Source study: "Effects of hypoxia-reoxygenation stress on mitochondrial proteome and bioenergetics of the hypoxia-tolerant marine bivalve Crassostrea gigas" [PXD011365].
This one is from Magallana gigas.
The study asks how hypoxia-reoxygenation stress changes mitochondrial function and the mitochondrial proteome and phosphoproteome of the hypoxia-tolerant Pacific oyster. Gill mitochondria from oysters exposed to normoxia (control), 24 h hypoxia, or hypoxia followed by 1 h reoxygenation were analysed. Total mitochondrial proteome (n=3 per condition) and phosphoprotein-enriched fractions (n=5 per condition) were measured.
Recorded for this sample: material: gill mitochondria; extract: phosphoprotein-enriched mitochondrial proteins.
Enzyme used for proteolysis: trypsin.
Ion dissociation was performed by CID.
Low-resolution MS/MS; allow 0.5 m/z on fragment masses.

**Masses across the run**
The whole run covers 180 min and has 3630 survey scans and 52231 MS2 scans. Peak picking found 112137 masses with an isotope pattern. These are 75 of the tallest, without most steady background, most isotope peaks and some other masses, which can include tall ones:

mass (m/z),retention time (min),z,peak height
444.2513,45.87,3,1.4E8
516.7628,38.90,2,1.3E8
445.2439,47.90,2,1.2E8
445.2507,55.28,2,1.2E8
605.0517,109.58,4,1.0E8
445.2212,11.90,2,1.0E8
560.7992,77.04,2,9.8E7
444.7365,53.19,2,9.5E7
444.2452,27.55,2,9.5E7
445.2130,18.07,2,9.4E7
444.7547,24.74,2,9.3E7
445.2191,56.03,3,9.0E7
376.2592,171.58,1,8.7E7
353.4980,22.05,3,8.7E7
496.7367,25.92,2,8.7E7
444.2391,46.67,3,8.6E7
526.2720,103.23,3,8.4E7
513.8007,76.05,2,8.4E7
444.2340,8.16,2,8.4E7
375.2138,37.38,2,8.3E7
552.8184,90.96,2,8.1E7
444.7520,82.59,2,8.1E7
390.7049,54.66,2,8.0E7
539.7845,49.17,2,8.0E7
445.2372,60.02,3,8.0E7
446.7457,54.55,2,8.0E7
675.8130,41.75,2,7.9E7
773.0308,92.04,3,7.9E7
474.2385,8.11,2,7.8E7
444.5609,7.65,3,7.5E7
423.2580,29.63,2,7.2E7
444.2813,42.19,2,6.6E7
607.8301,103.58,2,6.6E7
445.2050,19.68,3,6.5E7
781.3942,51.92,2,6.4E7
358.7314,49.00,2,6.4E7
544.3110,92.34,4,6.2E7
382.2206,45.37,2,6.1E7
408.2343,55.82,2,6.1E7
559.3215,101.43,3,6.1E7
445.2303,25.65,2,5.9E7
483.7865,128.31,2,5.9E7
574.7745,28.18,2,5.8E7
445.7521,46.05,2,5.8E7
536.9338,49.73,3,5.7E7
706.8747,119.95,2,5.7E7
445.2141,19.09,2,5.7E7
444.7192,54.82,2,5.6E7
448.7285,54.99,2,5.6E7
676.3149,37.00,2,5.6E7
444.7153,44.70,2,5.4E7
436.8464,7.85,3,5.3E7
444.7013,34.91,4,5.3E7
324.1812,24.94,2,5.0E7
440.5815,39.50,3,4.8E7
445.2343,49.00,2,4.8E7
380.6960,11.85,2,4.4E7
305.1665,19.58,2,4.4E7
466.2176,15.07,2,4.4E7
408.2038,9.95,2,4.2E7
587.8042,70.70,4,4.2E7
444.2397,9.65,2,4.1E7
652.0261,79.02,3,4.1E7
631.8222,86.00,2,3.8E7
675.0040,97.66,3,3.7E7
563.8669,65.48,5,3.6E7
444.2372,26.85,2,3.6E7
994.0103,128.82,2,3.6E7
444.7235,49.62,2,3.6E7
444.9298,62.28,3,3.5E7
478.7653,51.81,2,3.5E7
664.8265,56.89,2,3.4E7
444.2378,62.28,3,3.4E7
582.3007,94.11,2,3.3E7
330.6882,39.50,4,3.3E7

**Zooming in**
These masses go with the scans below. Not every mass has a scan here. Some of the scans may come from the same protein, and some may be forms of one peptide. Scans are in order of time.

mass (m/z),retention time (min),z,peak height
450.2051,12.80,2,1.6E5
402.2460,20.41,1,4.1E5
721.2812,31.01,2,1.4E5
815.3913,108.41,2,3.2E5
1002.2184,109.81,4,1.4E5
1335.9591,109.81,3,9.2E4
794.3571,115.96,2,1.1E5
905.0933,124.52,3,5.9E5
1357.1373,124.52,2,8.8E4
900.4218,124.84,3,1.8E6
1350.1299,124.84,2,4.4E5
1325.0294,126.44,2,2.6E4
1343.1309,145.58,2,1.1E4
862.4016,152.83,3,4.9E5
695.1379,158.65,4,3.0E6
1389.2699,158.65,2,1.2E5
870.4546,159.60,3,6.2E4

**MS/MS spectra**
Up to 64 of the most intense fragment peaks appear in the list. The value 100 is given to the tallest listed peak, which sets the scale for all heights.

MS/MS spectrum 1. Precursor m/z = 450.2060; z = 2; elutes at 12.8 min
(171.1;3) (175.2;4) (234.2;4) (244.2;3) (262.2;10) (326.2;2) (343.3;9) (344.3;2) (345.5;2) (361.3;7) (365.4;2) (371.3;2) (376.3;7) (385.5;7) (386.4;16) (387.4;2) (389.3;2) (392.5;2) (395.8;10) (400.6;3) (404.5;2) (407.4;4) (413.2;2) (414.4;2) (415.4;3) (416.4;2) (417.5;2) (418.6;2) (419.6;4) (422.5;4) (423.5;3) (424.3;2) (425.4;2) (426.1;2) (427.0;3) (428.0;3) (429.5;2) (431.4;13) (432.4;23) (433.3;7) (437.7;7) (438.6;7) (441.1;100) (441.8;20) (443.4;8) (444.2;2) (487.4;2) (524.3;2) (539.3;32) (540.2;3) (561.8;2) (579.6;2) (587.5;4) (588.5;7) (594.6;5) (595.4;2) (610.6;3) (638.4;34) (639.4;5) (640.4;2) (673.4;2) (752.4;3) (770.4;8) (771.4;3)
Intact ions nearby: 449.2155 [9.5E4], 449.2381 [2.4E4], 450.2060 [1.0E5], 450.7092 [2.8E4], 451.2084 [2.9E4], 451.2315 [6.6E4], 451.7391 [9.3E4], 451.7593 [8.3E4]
ID: C[Carbamidomethyl]TVYNSR
Estimated confidence: very likely
From: Uncharacterized protein (CGI_10028685, K1S139, Magallana gigas)
Matched peaks:
y1: 175.2
a2: 234.2
b2 or y2: 262.2
b3-H2O: 343.3
b3: 361.3
y3: 376.3
prec-H2O++: 441.1
b4: 524.3
y4: 539.3
y4 13C: 540.2
y5 or b5: 638.4

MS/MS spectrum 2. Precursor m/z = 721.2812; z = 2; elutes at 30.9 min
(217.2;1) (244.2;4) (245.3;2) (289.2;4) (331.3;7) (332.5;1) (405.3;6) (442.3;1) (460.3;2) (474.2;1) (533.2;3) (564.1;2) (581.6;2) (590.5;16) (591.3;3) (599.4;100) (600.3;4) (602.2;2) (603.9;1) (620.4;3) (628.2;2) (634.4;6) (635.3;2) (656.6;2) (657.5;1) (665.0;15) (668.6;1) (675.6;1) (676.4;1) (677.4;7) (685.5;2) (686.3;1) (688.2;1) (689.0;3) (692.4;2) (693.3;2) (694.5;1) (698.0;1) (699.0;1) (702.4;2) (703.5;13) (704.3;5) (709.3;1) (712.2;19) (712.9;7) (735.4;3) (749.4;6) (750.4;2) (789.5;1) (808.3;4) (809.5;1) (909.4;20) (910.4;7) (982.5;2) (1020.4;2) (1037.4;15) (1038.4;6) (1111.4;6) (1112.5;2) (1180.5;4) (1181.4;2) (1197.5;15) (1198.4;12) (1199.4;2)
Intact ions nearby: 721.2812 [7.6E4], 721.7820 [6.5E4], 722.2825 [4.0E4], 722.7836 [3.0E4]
ID: LMC[Carbamidomethyl]QC[Carbamidomethyl]DC[Propionamide]ESPK
Estimated confidence: very likely
From: Integrin beta (A0A8W8M579, Magallana gigas)
Matched peaks:
y2: 244.2
y3: 331.3
b3: 405.3
y4: 460.3
b4: 533.2
y9-H2O++: 590.5
y9++: 599.4
y5: 634.4
y5 13C: 635.3
y10++: 665.0
b5: 693.3
b5 13C: 694.5
prec-H2O++: 712.2
y6: 749.4
y6 13C: 750.4
b6: 808.3
b6 13C: 809.5
y7: 909.4
y7 13C: 910.4
b7: 982.5
y8-NH3: 1020.4
y8: 1037.4
y8 13C: 1038.4
b8: 1111.4
b8 13C: 1112.5
y9: 1197.5
b9: 1198.4
b9 13C: 1199.4

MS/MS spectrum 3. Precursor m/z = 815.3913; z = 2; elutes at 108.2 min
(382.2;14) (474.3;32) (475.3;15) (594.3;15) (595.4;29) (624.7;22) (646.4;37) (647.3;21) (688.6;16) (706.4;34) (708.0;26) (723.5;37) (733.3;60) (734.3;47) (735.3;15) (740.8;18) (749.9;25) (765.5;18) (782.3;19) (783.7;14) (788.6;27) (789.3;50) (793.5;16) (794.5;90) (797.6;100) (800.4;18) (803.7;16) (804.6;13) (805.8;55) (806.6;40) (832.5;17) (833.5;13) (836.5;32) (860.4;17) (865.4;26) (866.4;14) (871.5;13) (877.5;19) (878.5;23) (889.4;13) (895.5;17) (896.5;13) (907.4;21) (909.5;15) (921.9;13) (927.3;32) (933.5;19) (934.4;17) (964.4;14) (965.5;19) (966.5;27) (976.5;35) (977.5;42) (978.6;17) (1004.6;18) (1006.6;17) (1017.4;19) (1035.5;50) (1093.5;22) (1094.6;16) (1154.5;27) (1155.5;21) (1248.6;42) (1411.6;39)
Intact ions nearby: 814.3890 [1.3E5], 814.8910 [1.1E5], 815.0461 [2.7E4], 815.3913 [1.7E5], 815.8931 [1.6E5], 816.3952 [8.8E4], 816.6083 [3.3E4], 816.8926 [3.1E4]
ID: TTSWSTTAAQNVYSL
Estimated confidence: near certain
From: Isopropylmalate dehydrogenase-like domain-containing protein (A0A8W8LME8, Magallana gigas)
Matched peaks:
y3: 382.2
y5: 595.4
b6-H2O: 646.4
b6-H2O 13C: 647.3
y6: 723.5
b7: 765.5
y7: 794.5
b8: 836.5
y8: 865.4
y8 13C: 866.4
b9-H2O: 889.4
b9: 907.4
y9: 966.5
b10-H2O: 1017.4
b10: 1035.5
y11: 1154.5
y11 13C: 1155.5
b12: 1248.6
b13: 1411.6

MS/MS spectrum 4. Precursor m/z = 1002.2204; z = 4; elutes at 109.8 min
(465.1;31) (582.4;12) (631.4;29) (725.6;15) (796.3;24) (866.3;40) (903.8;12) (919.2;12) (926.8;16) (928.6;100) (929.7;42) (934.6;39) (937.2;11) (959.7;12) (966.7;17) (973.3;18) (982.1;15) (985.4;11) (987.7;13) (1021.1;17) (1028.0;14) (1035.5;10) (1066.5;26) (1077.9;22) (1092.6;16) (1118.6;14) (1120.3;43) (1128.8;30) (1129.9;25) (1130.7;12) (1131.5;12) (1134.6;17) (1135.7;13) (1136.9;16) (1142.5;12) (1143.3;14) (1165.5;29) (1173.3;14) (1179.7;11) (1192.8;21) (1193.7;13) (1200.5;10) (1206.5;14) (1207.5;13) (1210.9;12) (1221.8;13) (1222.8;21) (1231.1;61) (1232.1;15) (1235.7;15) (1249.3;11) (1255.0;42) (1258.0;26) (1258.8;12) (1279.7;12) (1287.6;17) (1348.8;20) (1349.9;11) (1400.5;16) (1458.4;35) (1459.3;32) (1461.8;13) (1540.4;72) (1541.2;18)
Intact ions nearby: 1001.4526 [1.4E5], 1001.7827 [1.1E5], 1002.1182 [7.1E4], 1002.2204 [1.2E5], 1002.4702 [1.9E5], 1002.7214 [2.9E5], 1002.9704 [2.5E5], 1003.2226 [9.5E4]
ID: none found

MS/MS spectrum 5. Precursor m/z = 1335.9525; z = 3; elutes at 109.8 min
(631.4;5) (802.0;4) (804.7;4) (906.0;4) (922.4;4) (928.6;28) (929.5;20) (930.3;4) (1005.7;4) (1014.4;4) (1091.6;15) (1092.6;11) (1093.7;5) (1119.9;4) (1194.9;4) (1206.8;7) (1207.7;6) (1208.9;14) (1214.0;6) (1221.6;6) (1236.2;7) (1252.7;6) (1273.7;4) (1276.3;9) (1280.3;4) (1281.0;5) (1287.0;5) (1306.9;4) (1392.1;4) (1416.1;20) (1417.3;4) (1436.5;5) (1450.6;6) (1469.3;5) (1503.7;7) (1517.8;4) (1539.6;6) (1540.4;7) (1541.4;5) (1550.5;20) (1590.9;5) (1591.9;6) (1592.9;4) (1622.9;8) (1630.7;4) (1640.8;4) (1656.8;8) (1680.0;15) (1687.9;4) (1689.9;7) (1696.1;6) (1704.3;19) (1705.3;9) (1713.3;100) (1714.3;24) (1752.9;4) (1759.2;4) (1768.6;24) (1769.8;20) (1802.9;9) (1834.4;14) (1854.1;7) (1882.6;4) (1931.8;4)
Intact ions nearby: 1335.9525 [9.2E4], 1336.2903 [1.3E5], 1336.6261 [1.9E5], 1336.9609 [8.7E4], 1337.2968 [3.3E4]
ID: unknown

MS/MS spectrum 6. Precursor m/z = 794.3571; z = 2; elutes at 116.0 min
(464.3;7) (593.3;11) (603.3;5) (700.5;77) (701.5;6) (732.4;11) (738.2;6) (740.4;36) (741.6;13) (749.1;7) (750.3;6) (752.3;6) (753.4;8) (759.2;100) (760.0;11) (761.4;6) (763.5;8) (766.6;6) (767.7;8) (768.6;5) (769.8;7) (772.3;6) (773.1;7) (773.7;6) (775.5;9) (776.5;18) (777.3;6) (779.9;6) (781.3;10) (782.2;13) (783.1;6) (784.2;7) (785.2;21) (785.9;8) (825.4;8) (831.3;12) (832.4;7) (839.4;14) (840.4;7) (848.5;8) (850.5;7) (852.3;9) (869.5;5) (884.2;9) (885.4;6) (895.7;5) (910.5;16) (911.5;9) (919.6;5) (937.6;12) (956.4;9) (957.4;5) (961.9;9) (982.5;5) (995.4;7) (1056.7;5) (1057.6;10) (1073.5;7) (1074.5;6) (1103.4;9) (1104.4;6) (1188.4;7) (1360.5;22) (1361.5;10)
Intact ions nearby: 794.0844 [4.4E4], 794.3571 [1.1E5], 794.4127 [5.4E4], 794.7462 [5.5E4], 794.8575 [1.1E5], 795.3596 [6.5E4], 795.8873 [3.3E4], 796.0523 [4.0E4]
ID: NIGDDYAVFEMGTR
Estimated confidence: near certain
From: Isopropylmalate dehydrogenase-like domain-containing protein (A0A8W8LME8, Magallana gigas)
Matched peaks:
y4: 464.3
y5: 593.3
b7-NH3: 732.4
y6: 740.4
prec-H2O++: 785.2
b8-NH3: 831.3
b8-NH3 13C: 832.4
y7: 839.4
y7 13C: 840.4
b8: 848.5
y8: 910.5
y8 13C: 911.5
b9: 995.4
y9: 1073.5
y12: 1360.5
y12 13C: 1361.5

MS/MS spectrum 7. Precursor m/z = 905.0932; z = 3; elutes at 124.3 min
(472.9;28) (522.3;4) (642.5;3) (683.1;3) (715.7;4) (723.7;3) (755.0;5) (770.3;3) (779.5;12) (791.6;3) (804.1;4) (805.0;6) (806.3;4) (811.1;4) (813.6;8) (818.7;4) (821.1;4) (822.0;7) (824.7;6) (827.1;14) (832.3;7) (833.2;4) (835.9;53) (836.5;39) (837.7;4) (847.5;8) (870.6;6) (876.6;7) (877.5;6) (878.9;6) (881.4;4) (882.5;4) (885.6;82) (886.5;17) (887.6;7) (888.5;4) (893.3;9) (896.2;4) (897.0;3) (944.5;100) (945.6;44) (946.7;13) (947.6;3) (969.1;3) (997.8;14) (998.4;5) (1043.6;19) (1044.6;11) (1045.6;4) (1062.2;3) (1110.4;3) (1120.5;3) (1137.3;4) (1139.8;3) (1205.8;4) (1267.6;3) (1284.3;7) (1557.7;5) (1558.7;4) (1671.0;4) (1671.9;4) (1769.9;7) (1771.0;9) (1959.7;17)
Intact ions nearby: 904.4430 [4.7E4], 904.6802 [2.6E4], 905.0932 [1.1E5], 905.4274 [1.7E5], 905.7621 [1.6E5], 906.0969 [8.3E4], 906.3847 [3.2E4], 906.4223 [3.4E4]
ID: ENTEGEYSNLEYQIVPGC[Propionamide]IENLK
Estimated confidence: long shot
From: Isopropylmalate dehydrogenase-like domain-containing protein (A0A8W8LME8, Magallana gigas), if the peptide is right
Matched peaks:
y8++: 472.9
y9++: 522.3
b13-H2O++: 770.3
b13++: 779.5
b7-NH3: 806.3
b14-H2O++: 827.1
b14++: 835.9
y7: 847.5
b15++: 885.6
b8-NH3: 893.3
y8: 944.5
y8 13C: 945.6
y9: 1043.6
y9 13C: 1044.6
b13: 1557.7
b13 13C: 1558.7
y14-H2O: 1671.9
b15: 1769.9
b15 13C: 1771.0

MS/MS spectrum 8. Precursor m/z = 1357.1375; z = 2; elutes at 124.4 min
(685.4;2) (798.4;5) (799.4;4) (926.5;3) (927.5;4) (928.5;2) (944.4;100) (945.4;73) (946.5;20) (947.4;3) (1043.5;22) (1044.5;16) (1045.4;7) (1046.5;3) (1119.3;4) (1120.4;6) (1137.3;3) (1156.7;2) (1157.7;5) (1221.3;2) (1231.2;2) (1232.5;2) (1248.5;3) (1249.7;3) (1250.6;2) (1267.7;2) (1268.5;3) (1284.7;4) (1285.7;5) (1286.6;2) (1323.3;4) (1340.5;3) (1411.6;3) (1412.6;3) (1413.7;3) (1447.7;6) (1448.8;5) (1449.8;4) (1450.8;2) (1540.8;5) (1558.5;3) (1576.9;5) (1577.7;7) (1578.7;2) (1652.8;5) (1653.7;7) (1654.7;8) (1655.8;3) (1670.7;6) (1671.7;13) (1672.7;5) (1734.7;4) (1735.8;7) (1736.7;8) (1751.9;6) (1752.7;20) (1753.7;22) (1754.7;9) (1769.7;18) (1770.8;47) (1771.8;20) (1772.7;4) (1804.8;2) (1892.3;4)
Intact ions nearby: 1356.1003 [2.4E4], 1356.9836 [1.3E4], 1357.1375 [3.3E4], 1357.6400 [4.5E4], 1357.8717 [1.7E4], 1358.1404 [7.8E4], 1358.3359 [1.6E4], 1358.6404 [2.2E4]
ID: ENTEGEYSNLEYQIVPGC[Propionamide]IENLK
Estimated confidence: long shot
From: Isopropylmalate dehydrogenase-like domain-containing protein (A0A8W8LME8, Magallana gigas), if the peptide is right
Matched peaks:
y8-H2O: 926.5
y8-NH3: 927.5
y8-NH3 13C: 928.5
y8: 944.4
y8 13C: 945.4
y9: 1043.5
y9 13C: 1044.5
b10-NH3: 1120.4
b10: 1137.3
y10: 1156.7
b11-H2O: 1248.5
y11-NH3: 1267.7
y11: 1284.7
b12-H2O: 1411.6
b12-NH3: 1412.6
b12-NH3 13C: 1413.7
y12: 1447.7
y12 13C: 1448.8
y13: 1576.9
b14-H2O: 1652.8
b14-NH3: 1653.7
b14-NH3 13C: 1654.7
b14: 1670.7
y14-H2O: 1671.7
y14-H2O 13C: 1672.7
b15-H2O: 1751.9
b15-NH3: 1752.7
b15-NH3 13C: 1753.7
b15: 1769.7

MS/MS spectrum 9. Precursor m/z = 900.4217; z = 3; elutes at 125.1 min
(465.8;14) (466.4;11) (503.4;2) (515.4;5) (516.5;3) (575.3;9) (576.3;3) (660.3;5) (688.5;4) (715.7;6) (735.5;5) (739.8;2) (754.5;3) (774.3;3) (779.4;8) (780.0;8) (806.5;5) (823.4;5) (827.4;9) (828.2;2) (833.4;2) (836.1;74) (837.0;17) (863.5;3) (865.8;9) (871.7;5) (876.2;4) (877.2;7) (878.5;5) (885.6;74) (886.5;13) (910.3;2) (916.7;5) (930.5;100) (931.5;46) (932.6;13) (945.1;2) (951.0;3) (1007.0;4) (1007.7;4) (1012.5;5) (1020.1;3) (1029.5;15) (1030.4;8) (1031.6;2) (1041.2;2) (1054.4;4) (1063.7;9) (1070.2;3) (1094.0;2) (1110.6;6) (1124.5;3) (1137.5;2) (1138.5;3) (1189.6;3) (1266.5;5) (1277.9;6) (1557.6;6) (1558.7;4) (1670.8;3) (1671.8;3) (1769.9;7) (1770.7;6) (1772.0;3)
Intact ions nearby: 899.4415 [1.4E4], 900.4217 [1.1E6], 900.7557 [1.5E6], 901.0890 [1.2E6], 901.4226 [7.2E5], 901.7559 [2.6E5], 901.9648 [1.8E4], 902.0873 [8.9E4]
ID: ENTEGEYSNLEYQIVPGC[Carbamidomethyl]IENLK
Estimated confidence: very likely
From: Isopropylmalate dehydrogenase-like domain-containing protein (A0A8W8LME8, Magallana gigas)
Matched peaks:
y8++: 465.8
y4: 503.4
y9++: 515.4
b6: 660.3
b13++: 779.4
b7: 823.4
y7: 833.4
b14++: 836.1
b15++: 885.6
b8: 910.3
y8: 930.5
y8 13C: 931.5
y9: 1029.5
y9 13C: 1030.4
b10: 1137.5
b11: 1266.5
b13: 1557.6
b13 13C: 1558.7
b14: 1670.8
b14 13C: 1671.8
b15: 1769.9
b15 13C: 1770.7

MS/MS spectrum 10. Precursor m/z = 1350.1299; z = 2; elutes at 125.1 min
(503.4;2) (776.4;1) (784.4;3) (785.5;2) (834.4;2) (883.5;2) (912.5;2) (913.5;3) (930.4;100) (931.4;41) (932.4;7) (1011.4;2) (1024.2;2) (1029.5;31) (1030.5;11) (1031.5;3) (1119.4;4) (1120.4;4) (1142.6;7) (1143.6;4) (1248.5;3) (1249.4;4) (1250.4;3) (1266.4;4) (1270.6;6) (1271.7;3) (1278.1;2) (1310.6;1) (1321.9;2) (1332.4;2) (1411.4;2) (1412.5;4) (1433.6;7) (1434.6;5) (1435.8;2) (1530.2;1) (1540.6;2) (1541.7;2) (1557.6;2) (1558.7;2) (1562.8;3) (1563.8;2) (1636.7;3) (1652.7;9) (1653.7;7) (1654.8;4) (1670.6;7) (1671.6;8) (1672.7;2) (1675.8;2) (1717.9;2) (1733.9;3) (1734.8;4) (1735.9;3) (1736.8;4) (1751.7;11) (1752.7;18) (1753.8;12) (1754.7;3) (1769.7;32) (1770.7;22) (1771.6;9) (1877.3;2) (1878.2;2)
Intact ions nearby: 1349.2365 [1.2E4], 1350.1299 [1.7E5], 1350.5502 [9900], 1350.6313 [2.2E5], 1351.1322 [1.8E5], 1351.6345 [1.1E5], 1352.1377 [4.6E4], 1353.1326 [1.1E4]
The same neutral mass as scan 9, in a different charge state and at about the same time. The peaks in common include that scan's b11, b13, b14, b15, y4, y8 and y9.
ID: ENTEGEYSNLEYQIVPGC[Carbamidomethyl]IENLK
Estimated confidence: very likely
From: Isopropylmalate dehydrogenase-like domain-containing protein (A0A8W8LME8, Magallana gigas)
Matched peaks:
y4: 503.4
y6: 776.4
y8-NH3: 913.5
y8: 930.4
y8 13C: 931.4
y9: 1029.5
y9 13C: 1030.5
b10-H2O: 1119.4
b10-NH3: 1120.4
y10: 1142.6
y10 13C: 1143.6
b11-H2O: 1248.5
b11-NH3: 1249.4
b11-NH3 13C: 1250.4
b11: 1266.4
y11: 1270.6
y11 13C: 1271.7
b12-H2O: 1411.4
b12-NH3: 1412.5
y12: 1433.6
y12 13C: 1434.6
b13: 1557.6
b13 13C: 1558.7
y13: 1562.8
y13 13C: 1563.8
b14-H2O: 1652.7
b14: 1670.6
b14 13C: 1671.6
y14: 1675.8
b15-H2O: 1751.7
b15-NH3: 1752.7
b15-NH3 13C: 1753.8
b15: 1769.7
b15 13C: 1770.7

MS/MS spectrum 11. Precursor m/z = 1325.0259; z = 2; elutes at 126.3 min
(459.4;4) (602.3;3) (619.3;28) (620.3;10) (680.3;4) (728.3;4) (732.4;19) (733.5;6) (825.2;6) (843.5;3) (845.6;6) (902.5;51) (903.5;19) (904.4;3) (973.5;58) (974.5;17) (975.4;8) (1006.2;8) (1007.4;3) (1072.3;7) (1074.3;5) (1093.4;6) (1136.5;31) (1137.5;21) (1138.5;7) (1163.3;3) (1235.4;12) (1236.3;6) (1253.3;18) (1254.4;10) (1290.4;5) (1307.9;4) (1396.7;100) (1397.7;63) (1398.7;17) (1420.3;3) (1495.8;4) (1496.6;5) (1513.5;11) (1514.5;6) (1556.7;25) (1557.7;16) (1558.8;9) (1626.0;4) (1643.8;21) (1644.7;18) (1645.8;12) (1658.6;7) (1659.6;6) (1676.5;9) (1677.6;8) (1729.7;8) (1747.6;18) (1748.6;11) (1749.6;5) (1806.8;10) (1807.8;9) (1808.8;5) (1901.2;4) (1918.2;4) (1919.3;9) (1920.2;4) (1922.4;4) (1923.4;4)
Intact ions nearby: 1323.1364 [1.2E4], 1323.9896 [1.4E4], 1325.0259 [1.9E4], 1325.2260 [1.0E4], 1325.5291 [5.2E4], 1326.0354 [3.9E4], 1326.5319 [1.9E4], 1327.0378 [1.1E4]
ID: YC[Carbamidomethyl]EC[Carbamidomethyl]DDYSC[Carbamidomethyl]PYYAGLIC[Carbamidomethyl]GGLGR
Estimated confidence: near certain
From: Integrin beta (A0A8W8M579, Magallana gigas)
Matched peaks:
y5: 459.4
y6-NH3: 602.3
y6: 619.3
y6 13C: 620.3
b5: 728.3
y7: 732.4
y7 13C: 733.5
b6-H2O: 825.2
y8: 845.6
y9: 902.5
y9 13C: 903.5
y10: 973.5
y10 13C: 974.5
b7: 1006.2
b7 13C: 1007.4
b8: 1093.4
y11: 1136.5
y11 13C: 1137.5
b9-H2O: 1235.4
b9: 1253.3
b9 13C: 1254.4
y13: 1396.7
y13 13C: 1397.7
b11: 1513.5
b11 13C: 1514.5
y14: 1556.7
y14 13C: 1557.7
y15: 1643.8
y15 13C: 1644.7
b12-H2O: 1658.6
b12-H2O 13C: 1659.6
b12: 1676.5
b12 13C: 1677.6
b13-H2O: 1729.7
b13: 1747.6
b13 13C: 1748.6
y16: 1806.8
y16 13C: 1807.8

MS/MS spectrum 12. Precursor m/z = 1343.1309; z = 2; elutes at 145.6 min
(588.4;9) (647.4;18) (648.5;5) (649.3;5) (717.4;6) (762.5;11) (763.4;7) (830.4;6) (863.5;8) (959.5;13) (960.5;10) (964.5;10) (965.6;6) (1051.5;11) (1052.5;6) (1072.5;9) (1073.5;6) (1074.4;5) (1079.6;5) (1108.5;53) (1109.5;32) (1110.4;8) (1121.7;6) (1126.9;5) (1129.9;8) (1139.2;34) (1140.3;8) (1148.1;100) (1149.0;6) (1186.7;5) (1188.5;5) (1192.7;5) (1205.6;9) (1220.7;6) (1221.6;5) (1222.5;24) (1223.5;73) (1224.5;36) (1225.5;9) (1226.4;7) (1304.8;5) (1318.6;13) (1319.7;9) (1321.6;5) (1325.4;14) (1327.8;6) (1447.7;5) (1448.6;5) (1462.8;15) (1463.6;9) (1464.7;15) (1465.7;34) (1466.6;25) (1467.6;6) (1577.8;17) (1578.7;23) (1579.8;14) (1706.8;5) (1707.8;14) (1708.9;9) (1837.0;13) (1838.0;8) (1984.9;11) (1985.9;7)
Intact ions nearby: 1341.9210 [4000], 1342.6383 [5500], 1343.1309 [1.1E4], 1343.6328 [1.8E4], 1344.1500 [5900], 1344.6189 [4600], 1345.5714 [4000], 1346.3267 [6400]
ID: YAGVPVDFEELEIN[Deamidated]GSTTDEETLR
Estimated confidence: very likely
From: a variant or close relative of Isopropylmalate dehydrogenase-like domain-containing protein (A0A8W8LME8, Magallana gigas)
Matched peaks:
y5: 647.4
y5 13C: 648.5
y6: 762.5
y6 13C: 763.4
y7: 863.5
y8: 964.5
y8 13C: 965.6
y9: 1051.5
y9 13C: 1052.5
a10: 1079.6
y10: 1108.5
y10 13C: 1109.5
y20-H2O++: 1139.2
y20++: 1148.1
a11: 1192.7
y11-H2O: 1205.6
b11: 1220.7
b11 13C: 1221.6
y11: 1223.5
y11 13C: 1224.5
y12-H2O: 1318.6
y12-H2O 13C: 1319.7
a12: 1321.6
y13-H2O: 1447.7
y13-H2O 13C: 1448.6
b13: 1462.8
b13 13C: 1463.6
y13: 1465.7
y13 13C: 1466.6
b14: 1577.8
y14: 1578.7
y14 13C: 1579.8
y15: 1707.8
y15 13C: 1708.9
y16: 1837.0
y16 13C: 1838.0

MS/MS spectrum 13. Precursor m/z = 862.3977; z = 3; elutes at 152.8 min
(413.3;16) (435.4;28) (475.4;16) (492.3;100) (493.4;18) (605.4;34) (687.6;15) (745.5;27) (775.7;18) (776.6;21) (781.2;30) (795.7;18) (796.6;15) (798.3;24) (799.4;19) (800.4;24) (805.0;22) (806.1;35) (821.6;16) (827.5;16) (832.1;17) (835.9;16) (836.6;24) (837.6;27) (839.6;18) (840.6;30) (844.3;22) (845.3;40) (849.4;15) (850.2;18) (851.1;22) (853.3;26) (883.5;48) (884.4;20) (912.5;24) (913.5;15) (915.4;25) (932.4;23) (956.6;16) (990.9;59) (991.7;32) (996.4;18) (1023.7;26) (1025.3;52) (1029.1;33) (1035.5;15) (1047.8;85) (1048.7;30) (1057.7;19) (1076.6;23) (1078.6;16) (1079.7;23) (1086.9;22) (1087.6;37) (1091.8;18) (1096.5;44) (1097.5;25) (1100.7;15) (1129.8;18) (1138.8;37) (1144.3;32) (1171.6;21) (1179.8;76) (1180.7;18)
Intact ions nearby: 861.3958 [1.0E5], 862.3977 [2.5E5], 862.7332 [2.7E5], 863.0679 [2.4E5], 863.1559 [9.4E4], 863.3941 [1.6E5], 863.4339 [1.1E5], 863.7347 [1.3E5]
ID: NIANPTGMLLASC[Carbamidomethyl]DMLDYIGC[Propionamide]NK
Estimated confidence: likely
From: Isopropylmalate dehydrogenase-like domain-containing protein (A0A8W8LME8, Magallana gigas), if the peptide is right
Matched peaks:
b4: 413.3
y3: 435.4
y4: 492.3
y4 13C: 493.4
y5: 605.4
y12++: 745.5
y13++: 781.2
b15++: 795.7
y14++: 837.6
y7: 883.5
y7 13C: 884.4
b9: 912.5
b9 13C: 913.5
b18++: 990.9
y8: 996.4
b19++: 1047.8
b11: 1096.5
b11 13C: 1097.5
y20++: 1144.3
y21++: 1179.8

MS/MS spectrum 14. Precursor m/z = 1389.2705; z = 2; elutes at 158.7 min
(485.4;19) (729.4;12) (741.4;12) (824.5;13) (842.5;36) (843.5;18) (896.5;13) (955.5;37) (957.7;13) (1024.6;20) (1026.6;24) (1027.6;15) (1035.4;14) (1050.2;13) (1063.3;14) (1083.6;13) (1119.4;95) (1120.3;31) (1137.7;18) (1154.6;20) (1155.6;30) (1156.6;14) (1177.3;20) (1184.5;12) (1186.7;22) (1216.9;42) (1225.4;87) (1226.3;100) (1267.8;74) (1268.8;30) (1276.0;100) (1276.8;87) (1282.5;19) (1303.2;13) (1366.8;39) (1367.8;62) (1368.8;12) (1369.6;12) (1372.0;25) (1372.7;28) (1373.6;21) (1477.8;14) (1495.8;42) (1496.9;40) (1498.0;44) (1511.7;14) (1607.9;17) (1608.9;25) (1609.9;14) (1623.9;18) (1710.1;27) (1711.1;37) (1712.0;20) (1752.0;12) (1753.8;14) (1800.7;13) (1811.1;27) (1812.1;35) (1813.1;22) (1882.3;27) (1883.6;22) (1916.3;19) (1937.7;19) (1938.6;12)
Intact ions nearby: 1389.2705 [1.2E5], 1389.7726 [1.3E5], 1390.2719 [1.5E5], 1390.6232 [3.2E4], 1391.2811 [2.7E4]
ID: VQTPDLGGQATTLEVIQAIIEDIKPK
Estimated confidence: near certain
From: Isopropylmalate dehydrogenase-like domain-containing protein (A0A8W8LME8, Magallana gigas)
Matched peaks:
y4: 485.4
y6: 729.4
y7-H2O: 824.5
y7: 842.5
y7 13C: 843.5
b9: 896.5
y8: 955.5
y9: 1026.6
y9 13C: 1027.6
y21++: 1119.4
y10-NH3: 1137.7
y10: 1154.6
y23++: 1225.4
y11: 1267.8
y11 13C: 1268.8
y24++: 1276.0
b13: 1282.5
y12: 1366.8
y13-H2O: 1477.8
y13: 1495.8
y13 13C: 1496.9
y14: 1608.9
y14 13C: 1609.9
b16: 1623.9
y15: 1710.1
b17: 1752.0
y16: 1811.1
y16 13C: 1812.1
y17: 1882.3

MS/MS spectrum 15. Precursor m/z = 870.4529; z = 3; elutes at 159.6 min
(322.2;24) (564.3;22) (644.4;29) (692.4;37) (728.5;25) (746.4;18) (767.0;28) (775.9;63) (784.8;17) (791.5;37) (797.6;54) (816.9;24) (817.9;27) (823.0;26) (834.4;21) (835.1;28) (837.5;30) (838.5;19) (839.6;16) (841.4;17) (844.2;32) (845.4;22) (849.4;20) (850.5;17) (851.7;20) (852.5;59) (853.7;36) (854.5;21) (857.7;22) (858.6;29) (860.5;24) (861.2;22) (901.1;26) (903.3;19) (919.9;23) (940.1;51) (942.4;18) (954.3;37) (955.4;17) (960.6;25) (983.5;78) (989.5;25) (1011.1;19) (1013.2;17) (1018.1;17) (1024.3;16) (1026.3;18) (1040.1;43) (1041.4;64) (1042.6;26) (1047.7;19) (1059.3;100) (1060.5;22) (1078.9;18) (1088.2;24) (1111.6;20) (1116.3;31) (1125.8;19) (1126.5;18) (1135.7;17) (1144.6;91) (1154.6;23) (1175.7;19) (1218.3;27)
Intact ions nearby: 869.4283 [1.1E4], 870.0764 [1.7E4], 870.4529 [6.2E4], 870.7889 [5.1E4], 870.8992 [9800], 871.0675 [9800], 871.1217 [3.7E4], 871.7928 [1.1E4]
ID: [Carbamidomethyl]-TTVTALSGDGVGPELLSYVQEIFR
Estimated confidence: long shot
From: Isopropylmalate dehydrogenase-like domain-containing protein (A0A8W8LME8, Magallana gigas), if the peptide is right
Matched peaks:
y2: 322.2
y4: 564.3
b6: 644.4
y5: 692.4
b15++: 728.5
y13++: 775.9
b16++: 784.8
y6: 791.5
b18-H2O++: 901.1
b9: 903.3
y17++: 940.1
b10-H2O: 942.4
y7: 954.3
y7 13C: 955.4
b10: 960.6
y18++: 983.5
y19++: 1040.1
y8: 1041.4
y8 13C: 1042.6
b11: 1059.3
b11 13C: 1060.5
b21++: 1088.2
y21++: 1126.5
b22-H2O++: 1135.7
b22++: 1144.6
y9: 1154.6
y22++: 1175.7
b23++: 1218.3

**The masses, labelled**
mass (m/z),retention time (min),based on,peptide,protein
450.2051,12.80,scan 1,C[Carbamidomethyl]TVYNSR,Uncharacterized protein (K1S139)
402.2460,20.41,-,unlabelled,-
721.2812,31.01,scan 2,LMC[Carbamidomethyl]QC[Carbamidomethyl]DC[Propionamide]ESPK,Integrin beta (A0A8W8M579)
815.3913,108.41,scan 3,TTSWSTTAAQNVYSL,Isopropylmalate dehydrogenase-like domain-containing protein (A0A8W8LME8)
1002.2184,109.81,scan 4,unlabelled,-
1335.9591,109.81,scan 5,unlabelled,-
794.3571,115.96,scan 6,NIGDDYAVFEMGTR,Isopropylmalate dehydrogenase-like domain-containing protein (A0A8W8LME8)
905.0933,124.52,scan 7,ENTEGEYSNLEYQIVPGC[Propionamide]IENLK (only a guess),"Isopropylmalate dehydrogenase-like domain-containing protein (A0A8W8LME8), if the peptide is right"
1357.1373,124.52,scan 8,ENTEGEYSNLEYQIVPGC[Propionamide]IENLK (only a guess),"Isopropylmalate dehydrogenase-like domain-containing protein (A0A8W8LME8), if the peptide is right"
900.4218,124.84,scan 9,ENTEGEYSNLEYQIVPGC[Carbamidomethyl]IENLK,Isopropylmalate dehydrogenase-like domain-containing protein (A0A8W8LME8)
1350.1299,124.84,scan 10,ENTEGEYSNLEYQIVPGC[Carbamidomethyl]IENLK,Isopropylmalate dehydrogenase-like domain-containing protein (A0A8W8LME8)
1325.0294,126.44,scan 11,YC[Carbamidomethyl]EC[Carbamidomethyl]DDYSC[Carbamidomethyl]PYYAGLIC[Carbamidomethyl]GGLGR,Integrin beta (A0A8W8M579)
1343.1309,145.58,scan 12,YAGVPVDFEELEIN[Deamidated]GSTTDEETLR,a variant or close relative of Isopropylmalate dehydrogenase-like domain-containing protein (A0A8W8LME8)
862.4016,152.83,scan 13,NIANPTGMLLASC[Carbamidomethyl]DMLDYIGC[Propionamide]NK (uncertain),"Isopropylmalate dehydrogenase-like domain-containing protein (A0A8W8LME8), if the peptide is right"
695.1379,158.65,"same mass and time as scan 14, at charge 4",VQTPDLGGQATTLEVIQAIIEDIKPK,Isopropylmalate dehydrogenase-like domain-containing protein (A0A8W8LME8)
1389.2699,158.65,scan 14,VQTPDLGGQATTLEVIQAIIEDIKPK,Isopropylmalate dehydrogenase-like domain-containing protein (A0A8W8LME8)
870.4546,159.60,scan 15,[Carbamidomethyl]-TTVTALSGDGVGPELLSYVQEIFR (only a guess),"Isopropylmalate dehydrogenase-like domain-containing protein (A0A8W8LME8), if the peptide is right"

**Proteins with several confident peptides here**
- Scans 2 and 11: 2 peptides of Integrin beta (A0A8W8M579, Magallana gigas). These scans cover residues 1026-1036 and 1123-1144 of its 1362 residues.
- Scans 3, 6, 9, 10, 12 and 14: 5 peptides of Isopropylmalate dehydrogenase-like domain-containing protein (A0A8W8LME8, Magallana gigas) or of its close relatives. Scans 7, 8, 13 and 15 may belong here too.